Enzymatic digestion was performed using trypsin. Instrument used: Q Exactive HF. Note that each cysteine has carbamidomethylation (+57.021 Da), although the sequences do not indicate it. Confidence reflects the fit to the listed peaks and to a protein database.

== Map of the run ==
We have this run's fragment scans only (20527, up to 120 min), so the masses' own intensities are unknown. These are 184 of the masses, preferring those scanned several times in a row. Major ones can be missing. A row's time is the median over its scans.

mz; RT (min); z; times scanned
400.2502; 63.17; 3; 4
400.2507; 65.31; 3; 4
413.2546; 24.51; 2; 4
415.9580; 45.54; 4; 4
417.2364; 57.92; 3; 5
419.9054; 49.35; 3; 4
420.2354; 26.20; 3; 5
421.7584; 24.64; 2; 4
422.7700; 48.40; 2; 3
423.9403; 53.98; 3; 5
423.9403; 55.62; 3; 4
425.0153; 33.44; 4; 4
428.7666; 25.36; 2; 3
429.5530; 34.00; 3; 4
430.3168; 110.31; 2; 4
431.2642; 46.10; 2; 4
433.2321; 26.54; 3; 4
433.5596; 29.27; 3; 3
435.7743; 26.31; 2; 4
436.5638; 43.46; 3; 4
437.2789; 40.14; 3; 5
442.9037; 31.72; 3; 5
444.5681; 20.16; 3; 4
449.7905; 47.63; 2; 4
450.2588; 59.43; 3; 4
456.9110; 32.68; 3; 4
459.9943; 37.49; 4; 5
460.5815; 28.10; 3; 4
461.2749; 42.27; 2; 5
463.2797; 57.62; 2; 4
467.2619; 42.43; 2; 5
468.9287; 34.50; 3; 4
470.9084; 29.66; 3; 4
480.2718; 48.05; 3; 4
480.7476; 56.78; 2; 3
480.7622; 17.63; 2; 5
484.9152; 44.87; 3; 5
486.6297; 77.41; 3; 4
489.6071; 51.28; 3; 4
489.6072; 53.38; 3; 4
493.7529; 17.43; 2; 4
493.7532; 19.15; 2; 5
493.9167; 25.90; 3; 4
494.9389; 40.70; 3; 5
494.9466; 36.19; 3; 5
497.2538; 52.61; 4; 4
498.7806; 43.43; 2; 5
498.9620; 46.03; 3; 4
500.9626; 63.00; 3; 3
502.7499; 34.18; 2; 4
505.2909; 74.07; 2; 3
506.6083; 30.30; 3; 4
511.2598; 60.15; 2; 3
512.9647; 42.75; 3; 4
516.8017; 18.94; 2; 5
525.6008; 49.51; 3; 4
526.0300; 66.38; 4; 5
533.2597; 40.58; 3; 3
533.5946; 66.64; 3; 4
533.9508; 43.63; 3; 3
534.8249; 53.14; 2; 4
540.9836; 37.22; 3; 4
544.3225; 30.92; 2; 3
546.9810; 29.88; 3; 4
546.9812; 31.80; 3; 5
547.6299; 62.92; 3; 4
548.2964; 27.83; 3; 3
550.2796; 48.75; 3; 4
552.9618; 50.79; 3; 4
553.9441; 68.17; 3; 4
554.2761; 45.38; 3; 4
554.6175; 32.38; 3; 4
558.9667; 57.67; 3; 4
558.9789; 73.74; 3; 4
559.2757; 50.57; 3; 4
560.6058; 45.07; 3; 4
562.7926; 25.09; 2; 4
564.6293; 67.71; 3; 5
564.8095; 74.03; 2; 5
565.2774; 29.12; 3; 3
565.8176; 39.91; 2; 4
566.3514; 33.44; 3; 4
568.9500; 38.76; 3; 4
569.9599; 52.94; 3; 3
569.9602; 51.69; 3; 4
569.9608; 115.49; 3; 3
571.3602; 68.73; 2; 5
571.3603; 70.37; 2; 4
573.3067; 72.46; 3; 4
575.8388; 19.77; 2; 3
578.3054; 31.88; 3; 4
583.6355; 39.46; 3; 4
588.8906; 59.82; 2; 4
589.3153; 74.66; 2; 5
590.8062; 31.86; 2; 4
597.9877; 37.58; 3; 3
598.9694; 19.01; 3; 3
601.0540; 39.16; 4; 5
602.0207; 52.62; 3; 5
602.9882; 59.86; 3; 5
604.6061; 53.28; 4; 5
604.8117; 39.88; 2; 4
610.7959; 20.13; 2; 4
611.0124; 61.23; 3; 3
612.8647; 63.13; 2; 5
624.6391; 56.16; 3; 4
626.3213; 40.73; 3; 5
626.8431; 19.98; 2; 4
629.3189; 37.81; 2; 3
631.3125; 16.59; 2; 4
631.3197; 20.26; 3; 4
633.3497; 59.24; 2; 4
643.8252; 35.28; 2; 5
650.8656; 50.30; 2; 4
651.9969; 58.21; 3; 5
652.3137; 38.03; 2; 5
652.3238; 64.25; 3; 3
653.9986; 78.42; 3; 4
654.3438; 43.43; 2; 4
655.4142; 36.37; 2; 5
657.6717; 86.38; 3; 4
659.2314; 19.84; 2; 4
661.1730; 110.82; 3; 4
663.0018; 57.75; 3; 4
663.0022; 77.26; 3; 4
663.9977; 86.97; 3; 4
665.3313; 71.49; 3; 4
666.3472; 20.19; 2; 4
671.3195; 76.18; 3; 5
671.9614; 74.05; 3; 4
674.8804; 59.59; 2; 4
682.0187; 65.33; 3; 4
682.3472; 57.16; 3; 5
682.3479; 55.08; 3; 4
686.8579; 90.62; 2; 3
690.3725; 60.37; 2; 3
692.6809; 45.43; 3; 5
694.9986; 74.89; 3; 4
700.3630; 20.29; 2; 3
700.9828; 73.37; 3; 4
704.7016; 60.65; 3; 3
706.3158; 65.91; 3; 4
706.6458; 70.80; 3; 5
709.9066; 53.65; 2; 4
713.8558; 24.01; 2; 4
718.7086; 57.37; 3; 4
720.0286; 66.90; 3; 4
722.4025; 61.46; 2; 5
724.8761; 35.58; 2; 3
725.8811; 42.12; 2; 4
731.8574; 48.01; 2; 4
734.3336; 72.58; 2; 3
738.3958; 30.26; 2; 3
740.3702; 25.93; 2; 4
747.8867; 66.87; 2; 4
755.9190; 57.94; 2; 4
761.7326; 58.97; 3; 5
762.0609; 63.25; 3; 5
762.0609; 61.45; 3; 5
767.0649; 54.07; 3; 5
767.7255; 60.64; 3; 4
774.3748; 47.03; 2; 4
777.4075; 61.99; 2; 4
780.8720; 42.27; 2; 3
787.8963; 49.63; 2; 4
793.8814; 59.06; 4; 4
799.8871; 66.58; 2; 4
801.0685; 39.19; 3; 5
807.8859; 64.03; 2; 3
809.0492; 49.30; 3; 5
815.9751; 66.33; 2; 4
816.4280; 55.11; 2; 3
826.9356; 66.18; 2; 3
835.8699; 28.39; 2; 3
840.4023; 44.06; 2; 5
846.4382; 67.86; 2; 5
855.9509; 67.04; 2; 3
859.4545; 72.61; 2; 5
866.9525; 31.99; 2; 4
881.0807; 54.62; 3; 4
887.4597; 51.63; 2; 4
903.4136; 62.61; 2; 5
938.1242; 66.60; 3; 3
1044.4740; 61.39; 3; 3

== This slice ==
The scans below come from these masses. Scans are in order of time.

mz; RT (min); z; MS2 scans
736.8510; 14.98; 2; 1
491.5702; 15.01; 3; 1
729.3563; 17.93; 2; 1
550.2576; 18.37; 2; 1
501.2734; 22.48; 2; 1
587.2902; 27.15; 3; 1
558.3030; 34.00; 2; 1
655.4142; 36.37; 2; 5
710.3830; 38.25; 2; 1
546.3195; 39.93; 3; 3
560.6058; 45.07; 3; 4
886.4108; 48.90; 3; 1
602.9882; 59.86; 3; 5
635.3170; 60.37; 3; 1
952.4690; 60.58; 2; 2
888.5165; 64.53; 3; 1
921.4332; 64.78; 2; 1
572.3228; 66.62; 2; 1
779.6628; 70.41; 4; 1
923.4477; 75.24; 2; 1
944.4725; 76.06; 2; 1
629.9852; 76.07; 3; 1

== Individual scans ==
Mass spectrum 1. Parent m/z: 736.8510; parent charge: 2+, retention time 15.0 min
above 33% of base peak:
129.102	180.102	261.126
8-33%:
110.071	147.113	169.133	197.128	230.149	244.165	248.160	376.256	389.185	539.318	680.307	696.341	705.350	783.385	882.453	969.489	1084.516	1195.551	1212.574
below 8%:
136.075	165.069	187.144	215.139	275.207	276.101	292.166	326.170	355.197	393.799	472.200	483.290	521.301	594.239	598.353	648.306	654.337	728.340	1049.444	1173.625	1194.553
Sequence: IM(+15.99)QDSVEDYKTK (confidence 99%)
Labelled peaks:
* 129.102 = y1-H2O
* 136.075 = imm(Y)
* 147.113 = y1
* 197.128 = b2-CH4SO
* 230.149 = y2-H2O
* 248.160 = y2
* 261.126 = b2
* 276.101 = internal M(+15.99)Q
* 292.166 = internal YK
* 376.256 = y3
* 389.185 = b3
* 539.318 = y4
* 648.306 = y11-CH4SO²⁺
* 680.307 = y11²⁺
* 728.340 = precursor-NH3²⁺
* 783.385 = y6
* 882.453 = y7
* 969.489 = y8
* 1084.516 = y9
* 1194.553 = y10-H2O
* 1195.551 = y10-NH3
* 1212.574 = y10

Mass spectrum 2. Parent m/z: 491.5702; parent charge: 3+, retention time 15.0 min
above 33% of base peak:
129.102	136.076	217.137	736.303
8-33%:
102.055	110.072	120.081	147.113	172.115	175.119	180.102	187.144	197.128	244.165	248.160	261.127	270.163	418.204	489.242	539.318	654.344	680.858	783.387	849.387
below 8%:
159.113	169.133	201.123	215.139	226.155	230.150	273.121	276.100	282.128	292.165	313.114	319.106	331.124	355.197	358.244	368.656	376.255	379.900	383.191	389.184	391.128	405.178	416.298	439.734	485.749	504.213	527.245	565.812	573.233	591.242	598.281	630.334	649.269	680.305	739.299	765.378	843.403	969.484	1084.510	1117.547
Same neutral mass as scan 1, at another charge and at about the same time. The peaks in common include scan 1's y1, y2, y3, y4, y6, y8, y9 and y11²⁺.
Sequence: IM(+15.99)QDSVEDYKTK (confidence 99%)
Labelled peaks:
* 102.055 = imm(E)
* 129.102 = y1-H2O
* 136.076 = imm(Y)
* 147.113 = y1
* 197.128 = b2-CH4SO
* 230.150 = y2-H2O
* 248.160 = y2
* 261.127 = b2
* 270.163 = y4²⁺
* 313.114 = internal QDS-H2O
* 331.124 = internal QDS
* 358.244 = y3-H2O
* 376.255 = y3
* 383.191 = y6-H2O²⁺
* 389.184 = b3
* 391.128 = internal M(+15.99)QD
* 504.213 = b4
* 527.245 = b5-CH4SO
* 539.318 = y4
* 573.233 = b5-H2O
* 591.242 = b5
* 598.281 = y10-NH3²⁺
* 654.344 = y5
* 680.305 = y11²⁺
* 765.378 = y6-H2O
* 783.387 = y6
* 969.484 = y8
* 1084.510 = y9

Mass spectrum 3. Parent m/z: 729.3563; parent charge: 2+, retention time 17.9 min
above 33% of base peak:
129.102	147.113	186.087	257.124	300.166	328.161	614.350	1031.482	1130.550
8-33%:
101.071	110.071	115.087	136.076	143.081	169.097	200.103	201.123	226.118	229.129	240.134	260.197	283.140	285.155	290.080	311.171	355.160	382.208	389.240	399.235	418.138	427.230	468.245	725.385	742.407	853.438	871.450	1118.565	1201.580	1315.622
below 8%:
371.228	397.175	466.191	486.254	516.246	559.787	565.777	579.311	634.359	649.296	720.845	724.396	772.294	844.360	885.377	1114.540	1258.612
Sequence: AAGGAVCEQPQEIK (confidence 99%)
Labelled peaks:
* 101.071 = imm(Q)
* 115.087 = a2
* 129.102 = y1-H2O
* 143.081 = b2
* 147.113 = y1
* 186.087 = internal AGG
* 200.103 = b3
* 226.118 = internal QP
* 229.129 = a4
* 257.124 = b4
* 260.197 = y2
* 285.155 = internal GGAV
* 290.080 = internal CE
* 300.166 = a5
* 328.161 = b5
* 355.160 = internal EQP
* 371.228 = y3-H2O
* 389.240 = y3
* 399.235 = a6
* 418.138 = internal CEQ
* 427.230 = b6
* 468.245 = internal PQEI
* 516.246 = y8²⁺
* 565.777 = y9²⁺
* 614.350 = y5
* 720.845 = precursor-NH3²⁺
* 724.396 = y6-H2O
* 725.385 = y6-NH3
* 742.407 = y6
* 844.360 = b9
* 853.438 = y7-H2O
* 871.450 = y7
* 1031.482 = y8
* 1130.550 = y9
* 1201.580 = y10
* 1258.612 = y11
* 1315.622 = y12

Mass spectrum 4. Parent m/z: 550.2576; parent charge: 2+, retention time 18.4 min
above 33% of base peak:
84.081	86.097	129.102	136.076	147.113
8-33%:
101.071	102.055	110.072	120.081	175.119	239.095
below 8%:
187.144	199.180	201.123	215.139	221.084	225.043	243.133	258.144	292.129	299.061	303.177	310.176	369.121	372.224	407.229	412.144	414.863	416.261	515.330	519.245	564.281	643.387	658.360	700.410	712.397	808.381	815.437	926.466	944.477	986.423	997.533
Sequence: unknown

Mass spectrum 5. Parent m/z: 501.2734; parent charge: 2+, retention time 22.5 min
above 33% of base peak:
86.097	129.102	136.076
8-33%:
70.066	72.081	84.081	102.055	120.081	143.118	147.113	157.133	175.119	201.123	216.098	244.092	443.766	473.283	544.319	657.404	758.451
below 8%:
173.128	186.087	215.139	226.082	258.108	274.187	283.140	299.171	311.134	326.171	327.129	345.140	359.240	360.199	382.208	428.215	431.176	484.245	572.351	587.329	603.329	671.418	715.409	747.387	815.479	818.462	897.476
Sequence: NETIANIAR (confidence 99%)
Labelled peaks:
* 86.097 = imm(L/I)
* 102.055 = imm(E)
* 175.119 = y1
* 216.098 = a2
* 226.082 = b2-H2O
* 244.092 = b2
* 299.171 = internal IAN
* 327.129 = b3-H2O
* 345.140 = b3
* 359.240 = y3
* 473.283 = y4
* 544.319 = y5
* 657.404 = y6
* 758.451 = y7

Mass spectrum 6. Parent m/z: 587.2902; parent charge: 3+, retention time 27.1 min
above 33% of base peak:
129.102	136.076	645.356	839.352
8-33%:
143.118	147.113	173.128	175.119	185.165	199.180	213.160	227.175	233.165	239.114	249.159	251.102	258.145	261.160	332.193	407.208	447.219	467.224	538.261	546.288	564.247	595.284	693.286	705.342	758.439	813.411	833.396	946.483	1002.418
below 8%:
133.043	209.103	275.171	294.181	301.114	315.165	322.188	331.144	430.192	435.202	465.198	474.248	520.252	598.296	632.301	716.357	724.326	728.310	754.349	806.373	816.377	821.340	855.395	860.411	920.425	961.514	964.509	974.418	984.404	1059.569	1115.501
Sequence: HTVEAGEDYIVVDGQK (confidence 99%)
Labelled peaks:
* 129.102 = y1-H2O
* 136.076 = imm(Y)
* 147.113 = y1
* 185.165 = internal IV-CO
* 213.160 = internal IV
* 239.114 = b2
* 258.145 = y2-NH3
* 275.171 = y2
* 301.114 = internal DGQ
* 315.165 = y3-NH3
* 332.193 = y3
* 430.192 = y4-NH3
* 447.219 = y4
* 467.224 = b4
* 520.252 = b5-H2O
* 538.261 = b5
* 546.288 = y5
* 595.284 = b6
* 645.356 = y6
* 724.326 = b7
* 758.439 = y7
* 821.340 = b8-H2O
* 839.352 = b8
* 974.418 = a9
* 984.404 = b9-H2O
* 1002.418 = b9
* 1115.501 = b10

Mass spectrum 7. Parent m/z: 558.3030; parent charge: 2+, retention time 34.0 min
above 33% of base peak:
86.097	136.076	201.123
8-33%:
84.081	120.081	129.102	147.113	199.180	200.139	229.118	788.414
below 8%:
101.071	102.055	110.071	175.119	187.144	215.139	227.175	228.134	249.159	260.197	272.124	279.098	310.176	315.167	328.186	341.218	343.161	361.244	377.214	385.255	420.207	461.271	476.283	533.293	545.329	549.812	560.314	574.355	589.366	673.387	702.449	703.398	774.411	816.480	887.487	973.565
Sequence: DLVDGAPSTLK (confidence 99%)
Labelled peaks:
* 84.081 = imm(K-NH3)
* 86.097 = imm(L/I)
* 129.102 = y1-H2O
* 147.113 = y1
* 187.144 = internal TL-CO
* 201.123 = a2
* 215.139 = internal TL
* 229.118 = b2
* 260.197 = y2
* 272.124 = internal VDG
* 310.176 = b3-H2O
* 328.186 = b3
* 343.161 = internal VDGA
* 361.244 = y3
* 545.329 = y5
* 673.387 = y7
* 788.414 = y8
* 887.487 = y9

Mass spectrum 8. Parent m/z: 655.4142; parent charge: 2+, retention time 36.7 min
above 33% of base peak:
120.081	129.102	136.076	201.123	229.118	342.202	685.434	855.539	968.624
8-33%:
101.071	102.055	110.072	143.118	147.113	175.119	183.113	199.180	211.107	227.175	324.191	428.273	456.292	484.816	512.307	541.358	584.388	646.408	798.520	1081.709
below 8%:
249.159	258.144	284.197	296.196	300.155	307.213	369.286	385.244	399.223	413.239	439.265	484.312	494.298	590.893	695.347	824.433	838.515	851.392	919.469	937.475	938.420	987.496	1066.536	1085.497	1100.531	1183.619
Sequence: no reliable match

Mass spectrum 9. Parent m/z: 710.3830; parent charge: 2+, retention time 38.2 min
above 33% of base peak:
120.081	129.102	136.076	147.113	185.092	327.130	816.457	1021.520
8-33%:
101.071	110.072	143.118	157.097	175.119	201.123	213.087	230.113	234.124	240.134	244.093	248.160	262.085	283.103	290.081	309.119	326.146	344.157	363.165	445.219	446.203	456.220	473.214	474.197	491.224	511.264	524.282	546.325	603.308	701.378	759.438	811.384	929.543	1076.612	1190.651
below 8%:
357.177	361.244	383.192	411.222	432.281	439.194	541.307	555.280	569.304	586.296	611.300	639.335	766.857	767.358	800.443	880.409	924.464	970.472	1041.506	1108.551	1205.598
Sequence: QTNFIGGGVNAITK (confidence 99%)
Labelled peaks:
* 101.071 = a1
* 120.081 = imm(F)
* 129.102 = y1-H2O
* 147.113 = y1
* 157.097 = internal GV
* 213.087 = b2-NH3
* 230.113 = b2
* 248.160 = y2
* 326.146 = b3-H2O
* 327.130 = b3-NH3
* 344.157 = b3
* 361.244 = y3
* 363.165 = internal TNF
* 432.281 = y4
* 473.214 = b4-H2O
* 474.197 = b4-NH3
* 491.224 = b4
* 546.325 = y5
* 586.296 = b5-H2O
* 701.378 = precursor-H2O²⁺
* 759.438 = y8
* 816.457 = y9
* 929.543 = y10
* 970.472 = b10-H2O
* 1041.506 = b11-H2O
* 1076.612 = y11
* 1190.651 = y12

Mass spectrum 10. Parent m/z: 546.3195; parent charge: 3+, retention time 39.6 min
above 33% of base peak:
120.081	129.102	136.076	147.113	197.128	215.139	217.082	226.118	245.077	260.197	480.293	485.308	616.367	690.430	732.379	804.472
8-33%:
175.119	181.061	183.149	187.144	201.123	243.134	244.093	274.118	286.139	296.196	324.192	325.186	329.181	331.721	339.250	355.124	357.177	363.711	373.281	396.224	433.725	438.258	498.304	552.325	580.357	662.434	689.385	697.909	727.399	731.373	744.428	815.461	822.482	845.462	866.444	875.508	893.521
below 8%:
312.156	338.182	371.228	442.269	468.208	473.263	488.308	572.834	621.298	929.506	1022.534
Sequence: ELVRPINAQAGDLLK (confidence 99%)
Labelled peaks:
* 129.102 = y1-H2O
* 147.113 = y1
* 187.144 = y3²⁺
* 215.139 = a2
* 243.134 = b2
* 244.093 = internal AGD
* 260.197 = y2
* 286.139 = internal GDL
* 324.192 = b3-H2O
* 325.186 = internal PIN
* 357.177 = internal AGDL
* 363.711 = y7-H2O²⁺
* 373.281 = y3
* 396.224 = internal PINA
* 438.258 = b8-H2O²⁺
* 480.293 = b4-H2O
* 488.308 = y4
* 498.304 = b4
* 616.367 = y6
* 690.430 = b6-H2O
* 697.909 = y13²⁺
* 727.399 = y7-NH3
* 744.428 = y7
* 804.472 = b7-H2O
* 815.461 = y8
* 822.482 = b7
* 875.508 = b8-H2O
* 893.521 = b8
* 929.506 = y9

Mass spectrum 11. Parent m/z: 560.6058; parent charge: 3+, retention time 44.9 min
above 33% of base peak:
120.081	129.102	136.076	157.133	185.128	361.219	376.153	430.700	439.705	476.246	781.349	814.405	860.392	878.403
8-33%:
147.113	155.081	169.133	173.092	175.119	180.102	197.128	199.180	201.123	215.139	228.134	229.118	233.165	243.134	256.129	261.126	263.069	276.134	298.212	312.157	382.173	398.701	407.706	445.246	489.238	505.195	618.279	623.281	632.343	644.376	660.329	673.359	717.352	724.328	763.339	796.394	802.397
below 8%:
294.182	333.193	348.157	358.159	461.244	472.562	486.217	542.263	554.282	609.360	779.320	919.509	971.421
Sequence: AILM(+15.99)DLEPGTM(+15.99)DSVR (confidence 99%)
Labelled peaks:
* 155.081 = internal PG
* 157.133 = a2
* 175.119 = y1
* 185.128 = b2
* 201.123 = internal DL-CO
* 215.139 = internal LE-CO
* 229.118 = internal DL
* 243.134 = internal LE
* 256.129 = internal PGT
* 261.126 = internal LM(+15.99)
* 263.069 = internal M(+15.99)D
* 298.212 = b3
* 358.159 = internal DLE
* 361.219 = y3
* 376.153 = internal LM(+15.99)D
* 382.173 = y7-H2O²⁺
* 407.706 = y8-CH4SO²⁺
* 430.700 = y8-H2O²⁺
* 439.705 = y8²⁺
* 445.246 = b4
* 476.246 = y4
* 489.238 = internal ILM(+15.99)D
* 505.195 = internal M(+15.99)DLE
* 542.263 = b5-H2O
* 609.360 = b6-CH4SO
* 618.279 = y11²⁺
* 623.281 = y5
* 660.329 = y6-CH4SO
* 673.359 = b6
* 717.352 = y7-CH4SO
* 724.328 = y6
* 763.339 = y7-H2O
* 781.349 = y7
* 802.397 = b7
* 814.405 = y8-CH4SO
* 860.392 = y8-H2O
* 878.403 = y8

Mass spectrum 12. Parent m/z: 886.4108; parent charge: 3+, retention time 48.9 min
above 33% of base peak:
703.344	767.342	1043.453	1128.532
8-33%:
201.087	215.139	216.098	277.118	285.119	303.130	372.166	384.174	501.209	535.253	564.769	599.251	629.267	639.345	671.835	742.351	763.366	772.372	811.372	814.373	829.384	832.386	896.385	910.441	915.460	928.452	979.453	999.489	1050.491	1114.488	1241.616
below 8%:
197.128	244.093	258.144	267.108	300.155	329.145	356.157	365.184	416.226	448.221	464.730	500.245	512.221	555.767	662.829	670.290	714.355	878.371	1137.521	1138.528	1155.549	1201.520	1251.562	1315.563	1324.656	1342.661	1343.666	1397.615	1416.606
Sequence: AYHEQLSVAEITNSAFEPASMM(+31.99)AK (confidence 45%); AYHEQLSVAEITNSAFEPASM(+31.99)MAK (confidence 25%); AYHEQLSVAEITNSAFEPSSMM(+15.99)AK (confidence 20%)
Labelled peaks, assuming the first:
* 197.128 = internal IT-H2O
* 201.087 = internal AE
* 215.139 = internal IT
* 216.098 = internal TN
* 258.144 = internal SVA
* 267.108 = internal HE
* 277.118 = internal FE
* 285.119 = internal TNS-H2O
* 300.155 = internal VAE
* 303.130 = internal TNS
* 372.166 = b3
* 384.174 = y7²⁺
* 464.730 = b8²⁺
* 500.245 = b9²⁺
* 501.209 = b4
* 512.221 = y4
* 555.767 = b10-H2O²⁺
* 564.769 = b10²⁺
* 599.251 = y5
* 629.267 = b5
* 662.829 = b12-H2O²⁺
* 670.290 = y6
* 671.835 = b12²⁺
* 714.355 = a6
* 742.351 = b6
* 763.366 = b14-H2O²⁺
* 767.342 = y7
* 772.372 = b14²⁺
* 811.372 = b7-H2O
* 829.384 = b7
* 878.371 = y8-H2O
* 896.385 = y8
* 910.441 = b8-H2O
* 928.452 = b8
* 999.489 = b9
* 1043.453 = y9
* 1114.488 = y10
* 1128.532 = b10
* 1201.520 = y11
* 1241.616 = b11
* 1315.563 = y12
* 1324.656 = b12-H2O
* 1342.661 = b12
* 1343.666 = b12 M+1
* 1416.606 = y13

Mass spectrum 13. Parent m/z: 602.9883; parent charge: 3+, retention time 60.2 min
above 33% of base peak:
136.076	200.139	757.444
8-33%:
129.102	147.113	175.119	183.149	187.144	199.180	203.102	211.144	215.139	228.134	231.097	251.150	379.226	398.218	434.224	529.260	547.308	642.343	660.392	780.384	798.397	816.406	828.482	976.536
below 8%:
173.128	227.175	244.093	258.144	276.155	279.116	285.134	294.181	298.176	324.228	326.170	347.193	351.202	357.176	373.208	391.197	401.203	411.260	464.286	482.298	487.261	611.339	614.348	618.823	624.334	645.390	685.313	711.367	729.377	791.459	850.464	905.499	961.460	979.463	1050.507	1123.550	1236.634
Sequence: IHFMLSSYAPIISAEK (confidence 99%)
Labelled peaks:
* 129.102 = y1-H2O
* 136.076 = imm(Y)
* 147.113 = y1
* 183.149 = internal PI-CO
* 199.180 = internal II-CO
* 211.144 = internal PI
* 227.175 = internal II
* 251.150 = b2
* 258.144 = y2-H2O
* 276.155 = y2
* 279.116 = internal FM
* 285.134 = internal HF
* 324.228 = internal PII
* 347.193 = y3
* 379.226 = y7²⁺
* 398.218 = b3
* 401.203 = internal ISAE
* 411.260 = internal PIIS
* 434.224 = y4
* 482.298 = internal PIISA
* 529.260 = b4
* 547.308 = y5
* 611.339 = internal PIISAE
* 614.348 = a5
* 624.334 = b5-H2O
* 642.343 = b5
* 660.392 = y6
* 711.367 = b6-H2O
* 729.377 = b6
* 757.444 = y7
* 798.397 = b7-H2O
* 816.406 = b7
* 828.482 = y8
* 961.460 = b8-H2O
* 979.463 = b8
* 1050.507 = b9

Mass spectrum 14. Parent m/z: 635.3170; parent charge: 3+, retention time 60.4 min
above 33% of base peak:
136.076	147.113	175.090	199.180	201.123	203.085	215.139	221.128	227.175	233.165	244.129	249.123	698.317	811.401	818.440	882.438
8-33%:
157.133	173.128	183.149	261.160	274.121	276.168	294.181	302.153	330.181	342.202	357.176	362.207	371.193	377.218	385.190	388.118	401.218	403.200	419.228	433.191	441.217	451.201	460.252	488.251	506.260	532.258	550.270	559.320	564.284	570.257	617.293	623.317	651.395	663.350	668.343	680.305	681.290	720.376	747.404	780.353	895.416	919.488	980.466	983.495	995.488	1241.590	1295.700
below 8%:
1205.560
Sequence: MAVTFIGNSTAIQEM(+15.99)FK (confidence 99%)
Labelled peaks:
* 147.113 = y1
* 175.090 = a2
* 203.085 = b2
* 276.168 = y2-H2O
* 294.181 = y2
* 302.153 = b3
* 362.207 = internal TFI
* 371.193 = internal IQE
* 377.218 = y3-CH4SO
* 385.190 = b4-H2O
* 403.200 = b4
* 419.228 = internal AVTF
* 441.217 = y3
* 506.260 = y4-CH4SO
* 532.258 = b5-H2O
* 550.270 = b5
* 570.257 = y4
* 663.350 = b6
* 680.305 = y5-H2O
* 681.290 = y5-NH3
* 698.317 = y5
* 720.376 = b7
* 747.404 = y6-CH4SO
* 811.401 = y6
* 818.440 = y7-CH4SO
* 882.438 = y7
* 919.488 = y8-CH4SO
* 1241.590 = y11

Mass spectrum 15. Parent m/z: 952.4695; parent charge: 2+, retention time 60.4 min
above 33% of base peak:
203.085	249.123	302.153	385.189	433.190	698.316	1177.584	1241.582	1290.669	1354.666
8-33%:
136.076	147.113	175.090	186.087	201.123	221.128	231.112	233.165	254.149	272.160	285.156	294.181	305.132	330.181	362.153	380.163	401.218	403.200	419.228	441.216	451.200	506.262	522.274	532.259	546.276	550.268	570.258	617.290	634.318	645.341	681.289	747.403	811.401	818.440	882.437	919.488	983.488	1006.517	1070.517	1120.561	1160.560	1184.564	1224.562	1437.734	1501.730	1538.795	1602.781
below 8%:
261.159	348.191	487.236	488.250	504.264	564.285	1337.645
Same neutral mass as scan 14, in a different charge state and at about the same time. Recurring here: that scan's y1, y2, y3, y4, y5, y6, y7 and y11.
Sequence: MAVTFIGNSTAIQEM(+15.99)FK (confidence 99%)
Labelled peaks:
* 147.113 = y1
* 175.090 = a2
* 201.123 = internal VT
* 203.085 = b2
* 221.128 = internal TF-CO
* 231.112 = internal TF-H2O
* 233.165 = internal FI-CO
* 249.123 = internal TF
* 254.149 = internal AVT-H2O
* 261.159 = internal FI
* 272.160 = internal AVT
* 285.156 = internal IGN
* 294.181 = y2
* 302.153 = b3
* 330.181 = internal VTF-H2O
* 348.191 = internal VTF
* 385.189 = b4-H2O
* 403.200 = b4
* 419.228 = internal AVTF
* 441.216 = y3
* 506.262 = y4-CH4SO
* 522.274 = a5
* 532.259 = b5-H2O
* 550.268 = b5
* 570.258 = y4
* 634.318 = y5-CH4SO
* 645.341 = b6-H2O
* 681.289 = y5-NH3
* 698.316 = y5
* 747.403 = y6-CH4SO
* 811.401 = y6
* 818.440 = y7-CH4SO
* 882.437 = y7
* 919.488 = y8-CH4SO
* 983.488 = y8
* 1006.517 = y9-CH4SO
* 1070.517 = y9
* 1120.561 = y10-CH4SO
* 1177.584 = y11-CH4SO
* 1184.564 = y10
* 1224.562 = y11-NH3
* 1241.582 = y11
* 1290.669 = y12-CH4SO
* 1337.645 = y12-NH3
* 1354.666 = y12
* 1437.734 = y13-CH4SO
* 1501.730 = y13
* 1602.781 = y14

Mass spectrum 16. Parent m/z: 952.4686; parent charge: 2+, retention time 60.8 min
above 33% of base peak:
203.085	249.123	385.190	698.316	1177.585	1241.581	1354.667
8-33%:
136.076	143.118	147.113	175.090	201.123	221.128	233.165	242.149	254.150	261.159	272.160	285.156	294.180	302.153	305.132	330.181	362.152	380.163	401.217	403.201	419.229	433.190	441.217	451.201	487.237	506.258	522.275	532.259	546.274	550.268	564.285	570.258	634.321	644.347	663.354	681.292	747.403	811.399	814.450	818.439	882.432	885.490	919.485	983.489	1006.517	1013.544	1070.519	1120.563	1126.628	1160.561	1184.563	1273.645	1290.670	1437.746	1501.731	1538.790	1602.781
The same precursor as scan 15 and at about the same time. Shared peaks include scan 15's y7, y8, y9, y10, y11, y12, y13 and y14.
Sequence: MAVTFIGNSTAIQEM(+15.99)FK (confidence 99%)
Labelled peaks:
* 147.113 = y1
* 175.090 = a2
* 201.123 = internal VT
* 203.085 = b2
* 221.128 = internal TF-CO
* 233.165 = internal FI-CO
* 242.149 = internal IQ
* 249.123 = internal TF
* 254.150 = internal AVT-H2O
* 261.159 = internal FI
* 272.160 = internal AVT
* 285.156 = internal IGN
* 294.180 = y2
* 302.153 = b3
* 385.190 = b4-H2O
* 403.201 = b4
* 419.229 = internal AVTF
* 441.217 = y3
* 506.258 = y4-CH4SO
* 522.275 = a5
* 532.259 = b5-H2O
* 550.268 = b5
* 570.258 = y4
* 634.321 = y5-CH4SO
* 663.354 = b6
* 681.292 = y5-NH3
* 698.316 = y5
* 747.403 = y6-CH4SO
* 811.399 = y6
* 818.439 = y7-CH4SO
* 882.432 = y7
* 919.485 = y8-CH4SO
* 983.489 = y8
* 1006.517 = y9-CH4SO
* 1070.519 = y9
* 1120.563 = y10-CH4SO
* 1177.585 = y11-CH4SO
* 1184.563 = y10
* 1241.581 = y11
* 1290.670 = y12-CH4SO
* 1354.667 = y12
* 1501.731 = y13
* 1538.790 = y14-CH4SO
* 1602.781 = y14

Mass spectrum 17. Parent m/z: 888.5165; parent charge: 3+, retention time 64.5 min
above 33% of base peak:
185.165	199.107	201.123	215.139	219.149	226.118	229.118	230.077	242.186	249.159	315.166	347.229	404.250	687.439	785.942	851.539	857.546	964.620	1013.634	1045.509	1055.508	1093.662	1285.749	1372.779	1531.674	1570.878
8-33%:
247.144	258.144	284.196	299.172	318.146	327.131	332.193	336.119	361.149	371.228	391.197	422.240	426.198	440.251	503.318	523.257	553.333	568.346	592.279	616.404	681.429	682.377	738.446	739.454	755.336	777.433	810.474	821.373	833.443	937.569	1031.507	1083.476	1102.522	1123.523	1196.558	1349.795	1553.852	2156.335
Sequence: GILKPGATIIEPTSGNTGVGLALVSAVK (confidence 65%); GLLKPGATIIEPTSGNTGVGLALVSAVK (confidence 20%)
Mass alone cannot separate the I and L versions.
Labelled peaks, assuming the first:
* 226.118 = internal PGA
* 258.144 = internal TGV
* 284.196 = b3
* 315.166 = internal TGVG
* 371.228 = internal ALVS
* 404.250 = y4
* 440.251 = internal PGATI
* 503.318 = y5
* 553.333 = internal PGATII
* 616.404 = y6
* 687.439 = y7
* 738.446 = b8
* 777.433 = y17-NH3²⁺
* 785.942 = y17²⁺
* 851.539 = b9
* 857.546 = y9
* 964.620 = b10
* 1013.634 = y11
* 1093.662 = b11
* 1285.749 = y14
* 1372.779 = y15
* 1553.852 = y17-NH3
* 1570.878 = y17

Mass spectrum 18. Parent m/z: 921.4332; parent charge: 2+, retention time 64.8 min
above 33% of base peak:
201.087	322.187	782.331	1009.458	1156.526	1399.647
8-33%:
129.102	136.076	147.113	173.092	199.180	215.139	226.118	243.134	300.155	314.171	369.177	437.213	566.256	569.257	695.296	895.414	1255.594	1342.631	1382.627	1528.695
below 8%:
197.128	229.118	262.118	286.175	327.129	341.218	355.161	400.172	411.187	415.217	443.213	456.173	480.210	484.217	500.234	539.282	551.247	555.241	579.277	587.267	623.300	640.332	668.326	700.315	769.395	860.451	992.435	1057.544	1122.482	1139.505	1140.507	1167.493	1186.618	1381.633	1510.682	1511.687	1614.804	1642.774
Sequence: AELEGSVFNLSEEDFR (confidence 99%)
Labelled peaks:
* 173.092 = a2
* 201.087 = b2
* 215.139 = internal EL-CO
* 243.134 = internal EL
* 262.118 = internal FN
* 286.175 = a3
* 300.155 = internal LEG
* 314.171 = b3
* 322.187 = y2
* 415.217 = a4
* 437.213 = y3
* 443.213 = b4
* 500.234 = b5
* 566.256 = y4
* 569.257 = b6-H2O
* 587.267 = b6
* 668.326 = b7-H2O
* 695.296 = y5
* 782.331 = y6
* 895.414 = y7
* 992.435 = y8-NH3
* 1009.458 = y8
* 1139.505 = y9-NH3
* 1140.507 = y9-NH3 M+1
* 1156.526 = y9
* 1255.594 = y10
* 1342.631 = y11
* 1381.633 = y12-H2O
* 1382.627 = y12-NH3
* 1399.647 = y12
* 1510.682 = y13-H2O
* 1511.687 = y13-H2O M+1
* 1528.695 = y13

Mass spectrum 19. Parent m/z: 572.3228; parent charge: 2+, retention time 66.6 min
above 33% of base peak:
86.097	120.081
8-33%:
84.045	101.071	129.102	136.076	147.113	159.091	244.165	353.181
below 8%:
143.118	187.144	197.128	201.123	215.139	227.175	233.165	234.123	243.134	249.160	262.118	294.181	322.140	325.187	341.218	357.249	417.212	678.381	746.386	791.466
Sequence: (-17.03)-QIQLGYTLPK (confidence 99%)
Labelled peaks:
* 84.045 = a1
* 86.097 = imm(L/I)
* 101.071 = imm(Q)
* 129.102 = y1-H2O
* 136.076 = imm(Y)
* 147.113 = y1
* 187.144 = internal TL-CO
* 197.128 = a2
* 215.139 = internal TL
* 244.165 = y2
* 322.140 = internal GYT
* 325.187 = a3
* 353.181 = b3
* 357.249 = y3
* 678.381 = y6
* 791.466 = y7

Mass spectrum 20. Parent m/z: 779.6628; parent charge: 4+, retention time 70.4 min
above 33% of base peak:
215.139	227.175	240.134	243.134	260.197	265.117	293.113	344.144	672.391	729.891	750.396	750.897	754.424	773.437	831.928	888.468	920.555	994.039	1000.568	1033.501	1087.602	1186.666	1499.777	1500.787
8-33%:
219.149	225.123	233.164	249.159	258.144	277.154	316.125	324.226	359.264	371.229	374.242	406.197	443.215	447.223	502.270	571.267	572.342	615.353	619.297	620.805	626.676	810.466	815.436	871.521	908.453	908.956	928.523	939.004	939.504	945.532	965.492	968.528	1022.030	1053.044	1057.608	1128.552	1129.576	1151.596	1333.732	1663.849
Sequence: no peptide assigned

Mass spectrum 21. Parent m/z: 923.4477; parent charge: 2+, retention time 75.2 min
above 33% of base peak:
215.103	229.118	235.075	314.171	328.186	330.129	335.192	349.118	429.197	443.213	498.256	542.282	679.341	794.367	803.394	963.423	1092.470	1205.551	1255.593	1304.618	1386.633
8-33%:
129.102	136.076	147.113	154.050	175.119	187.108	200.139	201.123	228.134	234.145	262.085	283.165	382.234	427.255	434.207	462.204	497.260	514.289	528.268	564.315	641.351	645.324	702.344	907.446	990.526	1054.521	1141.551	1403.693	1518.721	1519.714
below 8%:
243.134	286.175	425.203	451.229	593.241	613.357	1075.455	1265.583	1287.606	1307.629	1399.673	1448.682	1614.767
Sequence: LDVDVVLECTGFYTSK (confidence 99%)
Labelled peaks:
* 129.102 = y1-H2O
* 136.076 = imm(Y)
* 147.113 = y1
* 187.108 = internal DV-CO
* 201.123 = a2
* 215.103 = internal DV
* 229.118 = b2
* 234.145 = y2
* 243.134 = internal LE
* 262.085 = internal CT
* 314.171 = internal VDV
* 328.186 = b3
* 330.129 = internal DVD
* 335.192 = y3
* 425.203 = b4-H2O
* 427.255 = internal DVVL
* 429.197 = internal DVDV
* 443.213 = b4
* 498.256 = y4
* 514.289 = a5
* 542.282 = b5
* 613.357 = a6
* 641.351 = b6
* 645.324 = y5
* 702.344 = y6
* 803.394 = y7
* 963.423 = y8
* 1092.470 = y9
* 1205.551 = y10
* 1304.618 = y11
* 1403.693 = y12
* 1518.721 = y13
* 1519.714 = y13 M+1

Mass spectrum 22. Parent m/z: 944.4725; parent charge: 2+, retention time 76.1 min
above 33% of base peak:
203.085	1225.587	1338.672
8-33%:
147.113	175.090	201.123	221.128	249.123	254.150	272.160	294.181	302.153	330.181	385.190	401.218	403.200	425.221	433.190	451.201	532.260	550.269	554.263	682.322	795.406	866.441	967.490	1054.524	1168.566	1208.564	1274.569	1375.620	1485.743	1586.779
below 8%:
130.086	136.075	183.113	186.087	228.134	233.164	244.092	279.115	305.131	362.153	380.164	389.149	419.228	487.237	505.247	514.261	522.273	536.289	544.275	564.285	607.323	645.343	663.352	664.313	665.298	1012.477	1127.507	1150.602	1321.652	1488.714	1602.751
Against scan 16, the neutral mass is about 15.99 Da lighter. Shared peaks include scan 16's b2, b3, b4, b5, b6, y1 and y2. Moved by the same mass: that scan's y3 to 425.221, y4 to 554.263, y5 to 682.322, y6 to 795.406, y7 to 866.441.
Sequence: MAVTFIGNSTAIQEMFK (confidence 99%)
Labelled peaks:
* 130.086 = y1-NH3
* 147.113 = y1
* 175.090 = a2
* 183.113 = internal VT-H2O
* 201.123 = internal VT
* 203.085 = b2
* 221.128 = internal TF-CO
* 249.123 = internal TF
* 254.150 = internal AVT-H2O
* 272.160 = internal AVT
* 279.115 = internal MF
* 294.181 = y2
* 302.153 = b3
* 385.190 = b4-H2O
* 389.149 = internal QEM
* 403.200 = b4
* 419.228 = internal AVTF
* 425.221 = y3
* 522.273 = a5
* 532.260 = b5-H2O
* 550.269 = b5
* 554.263 = y4
* 645.343 = b6-H2O
* 663.352 = b6
* 664.313 = y5-H2O
* 665.298 = y5-NH3
* 682.322 = y5
* 795.406 = y6
* 866.441 = y7
* 967.490 = y8
* 1054.524 = y9
* 1168.566 = y10
* 1208.564 = y11-NH3
* 1225.587 = y11
* 1321.652 = y12-NH3
* 1338.672 = y12
* 1485.743 = y13
* 1586.779 = y14

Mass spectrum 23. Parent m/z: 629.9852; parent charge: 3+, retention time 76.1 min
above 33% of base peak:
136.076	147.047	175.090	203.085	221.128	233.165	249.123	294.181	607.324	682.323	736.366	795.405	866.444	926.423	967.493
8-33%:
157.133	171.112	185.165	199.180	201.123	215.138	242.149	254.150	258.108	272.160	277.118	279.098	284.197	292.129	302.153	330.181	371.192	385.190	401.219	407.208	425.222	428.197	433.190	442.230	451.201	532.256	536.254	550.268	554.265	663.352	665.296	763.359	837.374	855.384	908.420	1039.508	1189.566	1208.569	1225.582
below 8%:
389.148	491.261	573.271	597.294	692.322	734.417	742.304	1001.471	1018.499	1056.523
The same neutral mass as scan 22, in a different charge state and at about the same time. Recurring here: that scan's y2, y3, y4, y5, y6, y7, y8 and y11.
Sequence: MAVTFIGNSTAIQEMFK (confidence 99%)
Labelled peaks:
* 175.090 = a2
* 203.085 = b2
* 254.150 = internal AVT-H2O
* 272.160 = internal AVT
* 294.181 = y2
* 302.153 = b3
* 371.192 = internal IQE
* 385.190 = b4-H2O
* 389.148 = internal QEM
* 407.208 = y3-H2O
* 425.222 = y3
* 442.230 = internal AIQE
* 532.256 = b5-H2O
* 536.254 = y4-H2O
* 550.268 = b5
* 554.265 = y4
* 663.352 = b6
* 665.296 = y5-NH3
* 682.323 = y5
* 795.405 = y6
* 866.444 = y7
* 967.493 = y8
* 1208.569 = y11-NH3
* 1225.582 = y11

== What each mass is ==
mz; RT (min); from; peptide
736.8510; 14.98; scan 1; IM(+15.99)QDSVEDYKTK
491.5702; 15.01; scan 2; IM(+15.99)QDSVEDYKTK
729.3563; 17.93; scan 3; AAGGAVCEQPQEIK
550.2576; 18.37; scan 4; unassigned
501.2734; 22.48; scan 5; NETIANIAR
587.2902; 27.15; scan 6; HTVEAGEDYIVVDGQK
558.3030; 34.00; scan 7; DLVDGAPSTLK
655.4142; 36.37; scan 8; unassigned
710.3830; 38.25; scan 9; QTNFIGGGVNAITK
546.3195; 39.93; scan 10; ELVRPINAQAGDLLK
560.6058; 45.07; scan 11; AILM(+15.99)DLEPGTM(+15.99)DSVR
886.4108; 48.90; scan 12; AYHEQLSVAEITNSAFEPASMM(+31.99)AK (only a guess)
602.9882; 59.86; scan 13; IHFMLSSYAPIISAEK
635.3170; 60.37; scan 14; MAVTFIGNSTAIQEM(+15.99)FK
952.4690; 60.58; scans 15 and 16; MAVTFIGNSTAIQEM(+15.99)FK
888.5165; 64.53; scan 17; GILKPGATIIEPTSGNTGVGLALVSAVK (I or L uncertain)
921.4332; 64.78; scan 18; AELEGSVFNLSEEDFR
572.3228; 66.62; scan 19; (-17.03)-QIQLGYTLPK
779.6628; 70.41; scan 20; unassigned
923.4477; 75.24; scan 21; LDVDVVLECTGFYTSK
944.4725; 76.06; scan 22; MAVTFIGNSTAIQEMFK
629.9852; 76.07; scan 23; MAVTFIGNSTAIQEMFK